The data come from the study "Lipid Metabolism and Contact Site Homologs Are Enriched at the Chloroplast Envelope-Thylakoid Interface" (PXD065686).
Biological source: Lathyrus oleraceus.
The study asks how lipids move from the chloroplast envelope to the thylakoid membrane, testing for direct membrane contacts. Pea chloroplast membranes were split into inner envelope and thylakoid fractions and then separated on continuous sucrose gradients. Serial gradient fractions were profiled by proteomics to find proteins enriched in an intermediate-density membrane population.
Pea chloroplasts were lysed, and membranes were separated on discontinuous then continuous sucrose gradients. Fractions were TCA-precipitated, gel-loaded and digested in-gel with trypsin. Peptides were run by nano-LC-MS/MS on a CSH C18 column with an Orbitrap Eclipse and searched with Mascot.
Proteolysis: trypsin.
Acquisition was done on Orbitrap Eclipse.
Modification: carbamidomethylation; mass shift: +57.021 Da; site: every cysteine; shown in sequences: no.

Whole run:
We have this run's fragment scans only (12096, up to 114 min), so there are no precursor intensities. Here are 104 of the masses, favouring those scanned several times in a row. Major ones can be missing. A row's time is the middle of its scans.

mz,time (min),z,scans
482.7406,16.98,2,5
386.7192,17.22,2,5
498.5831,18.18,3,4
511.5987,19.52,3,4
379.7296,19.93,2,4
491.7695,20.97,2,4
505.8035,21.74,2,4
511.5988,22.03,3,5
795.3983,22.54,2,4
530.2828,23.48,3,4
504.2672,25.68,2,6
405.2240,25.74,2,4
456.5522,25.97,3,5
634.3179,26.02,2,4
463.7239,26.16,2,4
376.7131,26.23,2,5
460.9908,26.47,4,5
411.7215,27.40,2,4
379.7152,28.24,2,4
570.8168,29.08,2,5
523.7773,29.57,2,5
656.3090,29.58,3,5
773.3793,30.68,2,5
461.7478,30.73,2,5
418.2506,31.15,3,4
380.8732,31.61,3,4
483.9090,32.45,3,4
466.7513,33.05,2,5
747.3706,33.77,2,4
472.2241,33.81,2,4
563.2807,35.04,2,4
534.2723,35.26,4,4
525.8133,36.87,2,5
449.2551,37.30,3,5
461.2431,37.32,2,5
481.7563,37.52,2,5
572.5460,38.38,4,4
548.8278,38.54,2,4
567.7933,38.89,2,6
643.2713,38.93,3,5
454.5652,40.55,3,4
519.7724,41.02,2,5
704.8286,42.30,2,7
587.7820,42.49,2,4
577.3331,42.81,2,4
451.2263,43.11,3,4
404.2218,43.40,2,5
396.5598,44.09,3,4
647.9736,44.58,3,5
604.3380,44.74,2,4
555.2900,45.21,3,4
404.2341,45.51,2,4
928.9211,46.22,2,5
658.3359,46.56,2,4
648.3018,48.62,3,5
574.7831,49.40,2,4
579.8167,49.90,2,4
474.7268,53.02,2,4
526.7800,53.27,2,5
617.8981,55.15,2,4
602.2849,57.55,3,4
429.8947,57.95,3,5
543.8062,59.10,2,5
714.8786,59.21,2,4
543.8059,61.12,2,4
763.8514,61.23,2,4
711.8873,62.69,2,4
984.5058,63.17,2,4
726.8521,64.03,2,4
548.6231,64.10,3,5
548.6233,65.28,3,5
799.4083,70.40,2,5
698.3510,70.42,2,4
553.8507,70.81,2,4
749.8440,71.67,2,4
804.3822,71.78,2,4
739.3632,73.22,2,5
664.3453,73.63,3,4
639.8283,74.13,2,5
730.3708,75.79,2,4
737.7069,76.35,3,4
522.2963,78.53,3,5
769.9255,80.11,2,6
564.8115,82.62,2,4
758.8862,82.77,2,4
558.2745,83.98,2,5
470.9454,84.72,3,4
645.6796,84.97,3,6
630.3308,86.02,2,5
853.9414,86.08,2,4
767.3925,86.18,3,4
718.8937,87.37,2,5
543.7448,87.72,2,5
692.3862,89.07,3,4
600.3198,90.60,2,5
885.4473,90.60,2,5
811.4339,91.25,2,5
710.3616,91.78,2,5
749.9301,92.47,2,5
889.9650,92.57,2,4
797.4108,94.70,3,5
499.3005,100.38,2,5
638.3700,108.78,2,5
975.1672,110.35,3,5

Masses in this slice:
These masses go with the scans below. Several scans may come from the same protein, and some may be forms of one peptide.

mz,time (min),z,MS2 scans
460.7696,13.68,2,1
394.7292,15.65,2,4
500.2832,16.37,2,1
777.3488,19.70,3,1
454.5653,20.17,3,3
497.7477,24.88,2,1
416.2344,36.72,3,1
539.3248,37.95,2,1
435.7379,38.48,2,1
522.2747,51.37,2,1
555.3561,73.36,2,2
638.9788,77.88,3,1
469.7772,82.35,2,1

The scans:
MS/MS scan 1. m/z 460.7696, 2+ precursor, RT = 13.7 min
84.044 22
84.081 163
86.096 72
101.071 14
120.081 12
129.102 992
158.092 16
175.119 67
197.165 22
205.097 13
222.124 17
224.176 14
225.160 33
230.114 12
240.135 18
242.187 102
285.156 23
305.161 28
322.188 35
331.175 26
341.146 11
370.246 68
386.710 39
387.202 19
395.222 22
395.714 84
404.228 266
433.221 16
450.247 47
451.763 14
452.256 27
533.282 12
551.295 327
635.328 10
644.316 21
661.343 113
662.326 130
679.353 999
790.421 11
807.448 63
Ions assigned:
y1 +R	175.119
y2 +F	322.188
y3 +Q	450.247
y4 +T	551.295
y5 +Q	679.353
y6 +K	807.448
y6²⁺	404.228
b2 +LK	242.187
b3 +Q	370.246
y1-NH3	158.092
y2-NH3	305.161
y3-NH3	433.221
y4-H2O	533.282
y5-H2O	661.343
y5-NH3	662.326
y5-H2O²⁺	331.175
y6-NH3	790.421
y6-H2O²⁺	395.222
y6-NH3²⁺	395.714
b2-H2O	224.176
b2-NH3	225.160
parent-H2O²⁺	451.763
parent-NH3²⁺	452.256
QT internal	230.114
immonium Q-NH3	84.044
immonium K-NH3	84.081
immonium L/I	86.096
immonium Q	101.071
immonium F	120.081
Proposed peptide: LKQTQFR (99%)
From: Transmembrane protein (KIW84_056748, A0A9D4WZ66)

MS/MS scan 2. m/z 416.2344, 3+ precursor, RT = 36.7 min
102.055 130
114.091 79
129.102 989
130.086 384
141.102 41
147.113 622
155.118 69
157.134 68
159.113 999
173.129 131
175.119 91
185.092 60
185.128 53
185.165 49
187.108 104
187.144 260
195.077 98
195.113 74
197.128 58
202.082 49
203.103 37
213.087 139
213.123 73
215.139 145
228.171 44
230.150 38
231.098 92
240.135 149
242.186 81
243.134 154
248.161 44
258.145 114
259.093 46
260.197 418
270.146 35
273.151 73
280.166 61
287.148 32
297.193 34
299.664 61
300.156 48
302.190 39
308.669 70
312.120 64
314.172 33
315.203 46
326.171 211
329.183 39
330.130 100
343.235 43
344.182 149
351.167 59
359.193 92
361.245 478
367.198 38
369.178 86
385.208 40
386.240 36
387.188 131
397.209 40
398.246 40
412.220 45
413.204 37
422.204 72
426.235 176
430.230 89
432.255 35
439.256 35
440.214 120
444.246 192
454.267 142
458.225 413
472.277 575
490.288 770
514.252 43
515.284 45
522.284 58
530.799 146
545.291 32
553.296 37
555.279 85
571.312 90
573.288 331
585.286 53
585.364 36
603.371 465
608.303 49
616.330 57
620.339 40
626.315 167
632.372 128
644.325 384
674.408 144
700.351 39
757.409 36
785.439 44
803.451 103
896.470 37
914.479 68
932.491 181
Ions assigned:
y1 +K	147.113
y2 +L	260.197
y3 +T	361.245
y4 +E	490.288
y5 +L	603.371
y5²⁺	302.190
y6 +A	674.408
y7 +E	803.451
y8 +E	932.491
y9²⁺ +K	530.799
b2 +SV	187.108
b3 +K	315.203
b4 +E	444.246
b5 +E	573.288
b5²⁺	287.148
b6 +A	644.325
b7 +L	757.409
y1-H2O	129.102
y1-NH3	130.086
y2-H2O	242.186
y3-H2O	343.235
y4-H2O	472.277
y5-H2O	585.364
y7-H2O	785.439
y8-H2O	914.479
y9-NH3²⁺	522.284
b3-H2O	297.193
b4-H2O	426.235
b5-H2O	555.279
b6-H2O	626.315
a2	159.113
a5	545.291
a6	616.330
AL-CO internal	157.134
AL internal	185.128
TL-CO internal	187.144
TL-H2O internal	197.128
ET-CO internal	203.103
ET-H2O internal	213.087
TL internal	215.139
VK internal	228.171
KE-CO internal	230.150
ET internal	231.098
KE-H2O internal	240.135
LE internal	243.134
KE internal	258.145
EE internal	259.093
EEA-H2O internal	312.120
EAL internal	314.172
LET-H2O internal	326.171
EEA internal	330.130
LET internal	344.182
KEE-H2O internal	369.178
KEE internal	387.188
KEEA internal	458.225
immonium E	102.055
Proposed peptide: SVKEEALETLK (99%)
From: Transmembrane protein (KIW84_056748, A0A9D4WZ66)

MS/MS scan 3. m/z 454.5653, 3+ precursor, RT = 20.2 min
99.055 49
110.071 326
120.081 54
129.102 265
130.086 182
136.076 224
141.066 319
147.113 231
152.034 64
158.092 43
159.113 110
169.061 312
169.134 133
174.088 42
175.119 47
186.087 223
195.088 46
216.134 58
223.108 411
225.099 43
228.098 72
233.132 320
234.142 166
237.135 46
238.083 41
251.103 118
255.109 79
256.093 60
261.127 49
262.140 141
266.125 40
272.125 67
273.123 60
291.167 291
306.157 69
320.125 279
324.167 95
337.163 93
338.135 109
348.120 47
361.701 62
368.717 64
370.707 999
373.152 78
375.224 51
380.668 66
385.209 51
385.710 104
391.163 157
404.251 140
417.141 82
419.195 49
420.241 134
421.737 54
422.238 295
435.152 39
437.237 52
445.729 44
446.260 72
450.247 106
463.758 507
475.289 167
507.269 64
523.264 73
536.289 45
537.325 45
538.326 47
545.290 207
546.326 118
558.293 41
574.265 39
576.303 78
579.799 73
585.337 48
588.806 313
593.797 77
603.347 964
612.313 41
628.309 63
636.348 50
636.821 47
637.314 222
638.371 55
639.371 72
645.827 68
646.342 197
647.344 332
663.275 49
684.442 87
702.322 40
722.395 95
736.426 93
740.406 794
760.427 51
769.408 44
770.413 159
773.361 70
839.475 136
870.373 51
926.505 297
Ions assigned:
y1 +K	147.113
y3 +GS	291.167
y4 +L	404.251
y5 +A	475.289
y6 +A	546.326
y7 +G	603.347
y8 +H	740.406
y8²⁺	370.707
y9 +V	839.475
y9²⁺	420.241
y10 +S	926.505
y10²⁺	463.758
y11²⁺ +Y	545.290
y12²⁺ +S	588.806
y13²⁺ +N	645.827
b2 +AN	186.087
b3 +S	273.123
y1-H2O	129.102
y1-NH3	130.086
y2-H2O	216.134
y7-H2O	585.337
y8-H2O	722.395
y8-H2O²⁺	361.701
y11-H2O²⁺	536.289
y12-H2O²⁺	579.799
y13-H2O²⁺	636.821
y13-NH3²⁺	637.314
b2-NH3	169.061
b3-H2O	255.109
b3-NH3	256.093
b9-NH3	870.373
a2	158.092
HG internal	195.088
SY-CO internal	223.108
VH internal	237.135
SY internal	251.103
HGA internal	266.125
SVH-H2O internal	306.157
SYS-H2O internal	320.125
SVH internal	324.167
HGAA internal	337.163
SYS internal	338.135
immonium H	110.071
immonium Y	136.076
Proposed peptide: ANSYSVHGAALGSK (99%)
From: transketolase (KIW84_066448, A0A9D4WI64)

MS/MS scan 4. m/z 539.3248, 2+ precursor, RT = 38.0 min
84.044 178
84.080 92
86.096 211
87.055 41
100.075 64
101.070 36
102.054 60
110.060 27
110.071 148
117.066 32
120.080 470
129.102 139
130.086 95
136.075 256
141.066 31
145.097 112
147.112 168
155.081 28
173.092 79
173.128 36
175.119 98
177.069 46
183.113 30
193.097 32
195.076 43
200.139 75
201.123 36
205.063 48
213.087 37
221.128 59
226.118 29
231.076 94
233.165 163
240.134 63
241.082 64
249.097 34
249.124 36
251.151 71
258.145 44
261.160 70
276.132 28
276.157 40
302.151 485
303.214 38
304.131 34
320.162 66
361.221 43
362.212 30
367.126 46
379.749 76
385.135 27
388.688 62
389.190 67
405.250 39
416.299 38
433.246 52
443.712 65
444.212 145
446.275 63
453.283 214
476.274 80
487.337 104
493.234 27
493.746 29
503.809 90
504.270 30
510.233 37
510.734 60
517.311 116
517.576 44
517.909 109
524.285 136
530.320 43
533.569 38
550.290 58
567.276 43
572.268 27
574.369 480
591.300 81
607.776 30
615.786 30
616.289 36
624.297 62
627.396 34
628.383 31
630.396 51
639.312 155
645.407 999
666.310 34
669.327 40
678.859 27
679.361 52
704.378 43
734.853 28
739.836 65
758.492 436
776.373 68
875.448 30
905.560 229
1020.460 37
Ions assigned:
y1 +K	147.112
y2 +R	303.214
y3 +I	416.299
y4 +A	487.337
y5 +S	574.369
y6 +A	645.407
y7 +L	758.492
y7²⁺	379.749
y8 +F	905.560
y8²⁺	453.283
y9²⁺ +T	503.809
b2 +AT	173.092
b3 +F	320.162
b4 +L	433.246
y1-H2O	129.102
y1-NH3	130.086
y6-H2O	627.396
y6-NH3	628.383
b2-H2O	155.081
b3-H2O	302.151
a2	145.097
a4	405.250
parent-H2O²⁺	530.320
TF-CO internal	221.128
FL-CO internal	233.165
TF internal	249.124
FL internal	261.160
TFL internal	362.212
immonium K-NH3	84.080
immonium L/I	86.096
immonium F	120.080
Proposed peptide: ATFLASAIRK (99%)
From: Thylakoid lumenal 29 kDa protein (KIW84_022219, A0A9D4YA34)
Apparently also in the isolation window: M(ox)GYNIDQHDYSVR (3+, m/z 538.57): y1 175.119, b2 205.063, y3 361.221, y4 524.285, y5 639.312, y6 776.373

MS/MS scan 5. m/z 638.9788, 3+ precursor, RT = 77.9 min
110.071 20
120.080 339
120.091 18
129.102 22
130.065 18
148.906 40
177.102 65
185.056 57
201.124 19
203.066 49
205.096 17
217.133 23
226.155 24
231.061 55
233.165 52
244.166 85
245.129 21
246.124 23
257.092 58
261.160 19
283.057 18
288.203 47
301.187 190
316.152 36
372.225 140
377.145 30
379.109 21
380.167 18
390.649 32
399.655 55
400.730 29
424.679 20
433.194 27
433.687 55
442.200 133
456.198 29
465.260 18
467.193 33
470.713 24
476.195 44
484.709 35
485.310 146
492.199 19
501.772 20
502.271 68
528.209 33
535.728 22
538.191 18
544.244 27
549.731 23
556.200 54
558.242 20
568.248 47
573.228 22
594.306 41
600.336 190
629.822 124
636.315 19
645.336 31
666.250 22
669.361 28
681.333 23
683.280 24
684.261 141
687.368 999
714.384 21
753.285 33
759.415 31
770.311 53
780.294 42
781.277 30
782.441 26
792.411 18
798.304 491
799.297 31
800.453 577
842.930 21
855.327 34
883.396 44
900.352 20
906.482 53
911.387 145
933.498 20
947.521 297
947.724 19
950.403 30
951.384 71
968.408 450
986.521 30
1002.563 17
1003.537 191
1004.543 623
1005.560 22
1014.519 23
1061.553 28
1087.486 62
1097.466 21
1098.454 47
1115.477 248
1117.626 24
Ions assigned:
y2 +PK	244.166
y3 +G	301.187
y4 +A	372.225
y5 +I	485.310
y6 +D	600.336
y7 +S	687.368
y8 +L	800.453
y8²⁺	400.730
y9 +F	947.521
y10 +G	1004.543
y11 +I	1117.626
y15²⁺	792.411
y16²⁺ +T	842.930
b2 +DD	231.061
b5 +TSH	556.200
b6 +Q	684.261
b7 +N	798.304
b7²⁺	399.655
b8 +I	911.387
b8²⁺	456.198
b9 +G	968.408
b9²⁺	484.709
b10 +F	1115.477
b10²⁺	558.242
y1-H2O	129.102
y2-H2O	226.155
y7-H2O	669.361
y8-H2O	782.441
y9-H2O²⁺	465.260
b5-H2O	538.191
b6-H2O	666.250
b7-H2O	780.294
b7-NH3	781.277
b7-H2O²⁺	390.649
b9-H2O	950.403
b9-NH3	951.384
b9-NH3²⁺	476.195
b10-H2O	1097.466
b10-NH3	1098.454
b10-NH3²⁺	549.731
a2	203.066
a5	528.209
a7	770.311
a8	883.396
a10	1087.486
GF-CO internal	177.102
LS internal	201.124
GF internal	205.096
FL-CO internal	233.165
FL internal	261.160
LSD internal	316.152
HQN internal	380.167
immonium H	110.071
immonium F	120.080
Proposed peptide: DDTSHQNIGFLSDIAGPK (99%)
From: Phosphate transporter (KIW84_043429, A0A9D5AUP7)

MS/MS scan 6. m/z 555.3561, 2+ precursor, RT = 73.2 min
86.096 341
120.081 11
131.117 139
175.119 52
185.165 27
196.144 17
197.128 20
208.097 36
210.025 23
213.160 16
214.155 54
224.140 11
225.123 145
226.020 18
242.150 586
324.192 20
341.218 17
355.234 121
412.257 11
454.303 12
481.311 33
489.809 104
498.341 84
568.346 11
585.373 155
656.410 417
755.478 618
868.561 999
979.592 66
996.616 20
Ions assigned:
y1 +R	175.119
y4 +PLI	498.341
y5 +S	585.373
y6 +A	656.410
y7 +V	755.478
y8 +I	868.561
y9 +Q	996.616
b2 +IQ	242.150
b3 +I	355.234
b4 +V	454.303
y4-NH3	481.311
y5-NH3	568.346
y9-NH3	979.592
y9-H2O²⁺	489.809
b2-H2O	224.140
b2-NH3	225.123
a2	214.155
IV-CO internal	185.165
IV internal	213.160
QIV internal	341.218
QIVA internal	412.257
immonium L/I	86.096
Proposed peptide: IQIVASPLIR (99%)
From: PsbP domain-containing protein 6 (KIW84_032724, A0A9D4XYQ7)

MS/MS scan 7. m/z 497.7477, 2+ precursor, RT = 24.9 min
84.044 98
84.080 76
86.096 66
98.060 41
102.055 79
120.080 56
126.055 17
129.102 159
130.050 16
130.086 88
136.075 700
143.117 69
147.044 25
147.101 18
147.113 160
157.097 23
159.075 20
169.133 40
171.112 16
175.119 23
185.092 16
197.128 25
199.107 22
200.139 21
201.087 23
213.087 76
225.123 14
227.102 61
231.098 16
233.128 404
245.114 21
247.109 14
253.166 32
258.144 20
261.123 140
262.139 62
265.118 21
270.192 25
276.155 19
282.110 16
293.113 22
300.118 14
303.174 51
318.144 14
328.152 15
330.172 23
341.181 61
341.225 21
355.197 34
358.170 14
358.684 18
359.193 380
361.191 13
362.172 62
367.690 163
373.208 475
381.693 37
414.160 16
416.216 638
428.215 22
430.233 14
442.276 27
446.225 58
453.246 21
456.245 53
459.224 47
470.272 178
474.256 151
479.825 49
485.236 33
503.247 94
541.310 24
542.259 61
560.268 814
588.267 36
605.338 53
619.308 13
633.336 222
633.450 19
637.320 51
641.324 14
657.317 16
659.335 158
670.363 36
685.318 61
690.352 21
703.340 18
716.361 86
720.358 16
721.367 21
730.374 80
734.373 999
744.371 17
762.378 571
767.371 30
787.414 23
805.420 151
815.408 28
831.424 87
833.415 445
Ions assigned:
y1 +K	147.113
y2 +E	276.155
y3 +P	373.208
y4 +T	474.256
y5 +Y	637.320
y6 +P	734.373
y6²⁺	367.690
y7 +P	831.424
y7²⁺	416.216
b2 +YP	261.123
y1-H2O	129.102
y1-NH3	130.086
y2-H2O	258.144
y3-H2O	355.197
y4-H2O	456.245
y5-H2O	619.308
y6-H2O	716.361
y6-H2O²⁺	358.684
a2	233.128
TP-CO internal	171.112
TP internal	199.107
PE internal	227.102
YT-H2O internal	247.109
YT internal	265.118
TPE internal	328.152
PYT internal	362.172
PPYT internal	459.224
PYTPE internal	588.267
PPYTPE internal	685.318
immonium E-H2O	84.044
immonium K-NH3	84.080
immonium E	102.055
immonium Y	136.075
Proposed peptide: YPPYTPEK (99%)
From: Aldehyde dehydrogenase (KIW84_071226, A0A9D4ZSW1)
Apparently also in the isolation window: IRAEYEAVGGSPDK (3+, m/z 497.92): y2 262.139, b2 270.192, y3 359.193, y4 446.225, b4 470.272, y5 503.247, y6 560.268, b5 633.336, y7 659.335, y8 730.374, b6 762.378, b7 833.415

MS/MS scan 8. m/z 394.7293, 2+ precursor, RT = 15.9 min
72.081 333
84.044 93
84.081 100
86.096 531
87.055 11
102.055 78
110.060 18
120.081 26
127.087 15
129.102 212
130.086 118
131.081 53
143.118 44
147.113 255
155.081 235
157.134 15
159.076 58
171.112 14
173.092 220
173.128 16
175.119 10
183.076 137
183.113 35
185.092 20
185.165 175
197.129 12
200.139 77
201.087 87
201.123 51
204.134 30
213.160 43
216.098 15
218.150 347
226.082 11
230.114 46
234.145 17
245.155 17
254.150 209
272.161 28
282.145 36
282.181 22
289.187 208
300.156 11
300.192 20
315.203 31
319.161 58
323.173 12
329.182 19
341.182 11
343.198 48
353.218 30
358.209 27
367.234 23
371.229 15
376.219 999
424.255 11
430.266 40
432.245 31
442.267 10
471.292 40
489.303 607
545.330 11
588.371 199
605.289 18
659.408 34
Ions assigned:
y1 +K	147.113
y2 +A	218.150
y3 +A	289.187
y4 +S	376.219
y5 +I	489.303
y5²⁺	245.155
y6 +V	588.371
y7 +A	659.408
b2 +EA	201.087
b3 +V	300.156
y1-H2O	129.102
y1-NH3	130.086
y2-H2O	200.139
y2-NH3	201.123
y4-H2O	358.209
y5-H2O	471.292
b2-H2O	183.076
b3-H2O	282.145
a1	102.055
a2	173.092
a3	272.161
SA-CO internal	131.081
AV-CO internal	143.118
SA internal	159.076
AV internal	171.112
VI-CO internal	185.165
VI internal	213.160
SAA internal	230.114
VIS-H2O internal	282.181
VIS internal	300.192
ISAA internal	343.198
AVIS internal	371.229
immonium V	72.081
immonium E-H2O	84.044
immonium K-NH3	84.081
immonium L/I	86.096
Proposed peptide: EAVISAAK (99%)
From: transketolase (KIW84_066448, A0A9D4WI64)

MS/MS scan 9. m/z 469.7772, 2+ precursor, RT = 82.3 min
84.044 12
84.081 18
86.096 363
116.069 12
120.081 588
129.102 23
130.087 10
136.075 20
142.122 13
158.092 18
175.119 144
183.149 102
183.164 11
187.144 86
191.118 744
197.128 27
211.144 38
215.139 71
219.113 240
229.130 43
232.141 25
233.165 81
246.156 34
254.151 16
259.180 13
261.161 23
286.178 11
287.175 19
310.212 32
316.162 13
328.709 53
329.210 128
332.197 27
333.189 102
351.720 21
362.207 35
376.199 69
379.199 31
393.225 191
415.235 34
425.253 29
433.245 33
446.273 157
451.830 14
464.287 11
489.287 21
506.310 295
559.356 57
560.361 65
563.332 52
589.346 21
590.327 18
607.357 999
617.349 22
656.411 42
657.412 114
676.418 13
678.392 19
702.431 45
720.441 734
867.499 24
Ions assigned:
y1 +R	175.119
y2 +A	246.156
y3 +F	393.225
y4 +L	506.310
y5 +T	607.357
y6 +I	720.441
b2 +AF	219.113
b3 +I	332.197
b4 +T	433.245
y1-NH3	158.092
y2-NH3	229.130
y3-NH3	376.199
y4-NH3	489.287
y5-H2O	589.346
y5-NH3	590.327
y6-H2O	702.431
y6-H2O²⁺	351.720
y7-H2O²⁺	425.253
b4-H2O	415.235
a2	191.118
IT-CO internal	187.144
IT-H2O internal	197.128
IT internal	215.139
FI-CO internal	233.165
FI internal	261.161
FIT internal	362.207
immonium L/I	86.096
immonium F	120.081
Proposed peptide: AFITLFAR (99%)
From: Beta-carotene isomerase D27-like C-terminal domain-containing protein (KIW84_053164, A0A9D4WPP9)

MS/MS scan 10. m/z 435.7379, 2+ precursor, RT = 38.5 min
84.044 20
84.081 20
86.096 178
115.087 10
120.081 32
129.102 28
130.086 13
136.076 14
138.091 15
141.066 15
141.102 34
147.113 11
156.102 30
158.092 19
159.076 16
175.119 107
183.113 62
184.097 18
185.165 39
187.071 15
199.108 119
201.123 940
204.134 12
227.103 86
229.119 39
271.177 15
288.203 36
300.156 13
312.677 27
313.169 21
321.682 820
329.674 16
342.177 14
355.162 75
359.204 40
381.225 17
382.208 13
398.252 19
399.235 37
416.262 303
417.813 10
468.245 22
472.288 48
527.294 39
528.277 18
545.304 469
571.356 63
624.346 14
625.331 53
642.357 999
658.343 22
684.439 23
Ions assigned:
y1 +R	175.119
y2 +L	288.203
y3 +Q	416.262
y4 +E	545.304
y5 +P	642.357
y5²⁺	321.682
b2 +DL	229.119
y1-NH3	158.092
y2-NH3	271.177
y3-H2O	398.252
y3-NH3	399.235
y4-H2O	527.294
y4-NH3	528.277
y5-H2O	624.346
y5-NH3	625.331
y5-H2O²⁺	312.677
y5-NH3²⁺	313.169
a2	201.123
PE-CO internal	199.108
PE internal	227.103
PEQ internal	355.162
LPEQ internal	468.245
immonium E-H2O	84.044
immonium L/I	86.096
Proposed peptide: DLPEQLR (99%)
From: Protein kinase domain-containing protein (KIW84_041996, A0A9D4XA35)
Apparently also in the isolation window: GEIVIPSR (2+, m/z 435.76): b2 187.071, b3 300.156, y3 359.204, y4 472.288, y5 571.356, y6 684.439

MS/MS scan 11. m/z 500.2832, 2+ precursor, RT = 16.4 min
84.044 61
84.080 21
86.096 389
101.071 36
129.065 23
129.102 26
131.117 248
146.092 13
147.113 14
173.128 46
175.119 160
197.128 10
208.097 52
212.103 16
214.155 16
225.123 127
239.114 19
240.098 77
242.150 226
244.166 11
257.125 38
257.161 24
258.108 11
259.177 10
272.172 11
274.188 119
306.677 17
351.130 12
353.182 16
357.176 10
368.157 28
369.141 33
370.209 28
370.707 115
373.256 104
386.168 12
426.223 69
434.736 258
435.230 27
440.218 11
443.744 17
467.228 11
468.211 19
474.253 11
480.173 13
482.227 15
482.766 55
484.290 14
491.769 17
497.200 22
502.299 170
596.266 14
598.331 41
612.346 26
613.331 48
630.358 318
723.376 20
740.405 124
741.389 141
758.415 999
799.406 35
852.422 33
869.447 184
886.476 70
Ions assigned:
y1 +R	175.119
y2 +V	274.188
y3 +V	373.256
y4 +E	502.299
y5 +Q	630.358
y6 +Q	758.415
y7 +Q	886.476
y7²⁺	443.744
b2 +LQ	242.150
b3 +Q	370.209
y2-NH3	257.161
y4-H2O	484.290
y5-H2O	612.346
y5-NH3	613.331
y5-H2O²⁺	306.677
y6-H2O	740.405
y6-NH3	741.389
y6-H2O²⁺	370.707
y7-NH3	869.447
y7-H2O²⁺	434.736
y7-NH3²⁺	435.230
b2-NH3	225.123
b3-NH3	353.182
a2	214.155
parent-NH3²⁺	491.769
QE-H2O internal	240.098
QQ internal	257.125
QE internal	258.108
QEV internal	357.176
QQE-H2O internal	368.157
QQE internal	386.168
immonium E-H2O	84.044
immonium L/I	86.096
immonium Q	101.071
Proposed peptide: LQQQEVVR (99%)
From: Beta-carotene isomerase D27-like C-terminal domain-containing protein (KIW84_053164, A0A9D4WPP9)

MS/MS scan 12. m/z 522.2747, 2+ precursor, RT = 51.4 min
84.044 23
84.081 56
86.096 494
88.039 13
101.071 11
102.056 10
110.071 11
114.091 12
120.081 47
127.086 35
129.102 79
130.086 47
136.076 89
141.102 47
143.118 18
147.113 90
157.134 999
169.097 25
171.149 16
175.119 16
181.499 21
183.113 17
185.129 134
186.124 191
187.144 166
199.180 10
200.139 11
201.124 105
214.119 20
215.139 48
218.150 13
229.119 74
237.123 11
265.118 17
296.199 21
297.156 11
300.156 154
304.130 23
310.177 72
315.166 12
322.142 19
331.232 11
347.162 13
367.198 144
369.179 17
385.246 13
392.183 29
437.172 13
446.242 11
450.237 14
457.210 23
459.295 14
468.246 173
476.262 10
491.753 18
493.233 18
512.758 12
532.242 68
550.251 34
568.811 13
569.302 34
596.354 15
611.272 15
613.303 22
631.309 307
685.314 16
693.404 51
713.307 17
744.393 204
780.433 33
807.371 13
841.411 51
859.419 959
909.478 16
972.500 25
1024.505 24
Ions assigned:
y1 +K	147.113
y2 +Y	310.177
y3 +G	367.198
y4 +T	468.246
y5 +Y	631.309
y6 +I	744.393
y7 +D	859.419
y8 +I	972.500
b2 +AI	185.129
b3 +D	300.156
y1-H2O	129.102
y1-NH3	130.086
y4-H2O	450.237
y5-H2O	613.303
y7-H2O	841.411
a2	157.134
ID-CO internal	201.124
ID internal	229.119
YT-CO internal	237.123
YT internal	265.118
YTG-H2O internal	304.130
YTG internal	322.142
DIY internal	392.183
DIYT internal	493.233
immonium K-NH3	84.081
immonium L/I	86.096
immonium D	88.039
immonium Y	136.076
Proposed peptide: AIDIYTGYK (99%)
From: Protein kinase domain-containing protein (KIW84_041996, A0A9D4XA35)

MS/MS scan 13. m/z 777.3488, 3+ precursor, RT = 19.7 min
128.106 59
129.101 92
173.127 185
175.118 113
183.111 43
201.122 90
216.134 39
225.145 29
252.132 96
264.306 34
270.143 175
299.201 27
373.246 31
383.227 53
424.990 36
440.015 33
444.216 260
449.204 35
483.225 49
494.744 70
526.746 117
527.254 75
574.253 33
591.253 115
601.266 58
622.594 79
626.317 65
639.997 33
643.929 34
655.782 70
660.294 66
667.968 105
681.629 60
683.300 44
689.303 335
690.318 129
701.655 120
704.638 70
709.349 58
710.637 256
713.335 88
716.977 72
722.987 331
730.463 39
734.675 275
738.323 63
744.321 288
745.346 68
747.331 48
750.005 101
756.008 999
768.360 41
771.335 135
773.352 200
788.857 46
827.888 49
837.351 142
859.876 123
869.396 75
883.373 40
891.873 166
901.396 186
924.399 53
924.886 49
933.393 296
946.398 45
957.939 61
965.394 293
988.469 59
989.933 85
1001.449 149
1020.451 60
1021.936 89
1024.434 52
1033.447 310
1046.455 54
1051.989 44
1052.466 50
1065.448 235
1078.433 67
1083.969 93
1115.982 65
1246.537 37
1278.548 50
Ions assigned: -
Proposed peptide: no peptide assigned

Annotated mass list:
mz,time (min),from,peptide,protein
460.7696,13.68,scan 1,LKQTQFR,Transmembrane protein (A0A9D4WZ66)
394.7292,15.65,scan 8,EAVISAAK,transketolase (A0A9D4WI64)
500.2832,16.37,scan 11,LQQQEVVR,Beta-carotene isomerase D27-like C-terminal domain-containing protein (A0A9D4WPP9)
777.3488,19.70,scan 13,no label,-
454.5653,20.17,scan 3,ANSYSVHGAALGSK,transketolase (A0A9D4WI64)
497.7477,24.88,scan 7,YPPYTPEK,Aldehyde dehydrogenase (A0A9D4ZSW1)
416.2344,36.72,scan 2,SVKEEALETLK,Transmembrane protein (A0A9D4WZ66)
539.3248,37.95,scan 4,ATFLASAIRK,Thylakoid lumenal 29 kDa protein (A0A9D4YA34)
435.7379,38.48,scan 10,DLPEQLR,Protein kinase domain-containing protein (A0A9D4XA35)
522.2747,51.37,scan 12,AIDIYTGYK,Protein kinase domain-containing protein (A0A9D4XA35)
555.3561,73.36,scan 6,IQIVASPLIR,PsbP domain-containing protein 6 (A0A9D4XYQ7)
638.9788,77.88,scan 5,DDTSHQNIGFLSDIAGPK,Phosphate transporter (A0A9D5AUP7)
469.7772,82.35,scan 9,AFITLFAR,Beta-carotene isomerase D27-like C-terminal domain-containing protein (A0A9D4WPP9)

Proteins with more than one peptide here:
- Scans 1 and 2: 2 peptides of Transmembrane protein (KIW84_056748, A0A9D4WZ66). These scans cover residues 124-130 and 136-146 of its 288 residues.
- Scans 3 and 8: 2 peptides of transketolase (KIW84_066448, A0A9D4WI64). These scans cover residues 329-342 and 726-733 of its 739 residues.
- Scans 9 and 11: 2 peptides of Beta-carotene isomerase D27-like C-terminal domain-containing protein (KIW84_053164, A0A9D4WPP9). These scans cover residues 55-62 and 108-115 of its 264 residues.
- Scans 10 and 12: 2 peptides of Protein kinase domain-containing protein (KIW84_041996, A0A9D4XA35). These scans cover residues 34-42 and 335-341 of its 484 residues.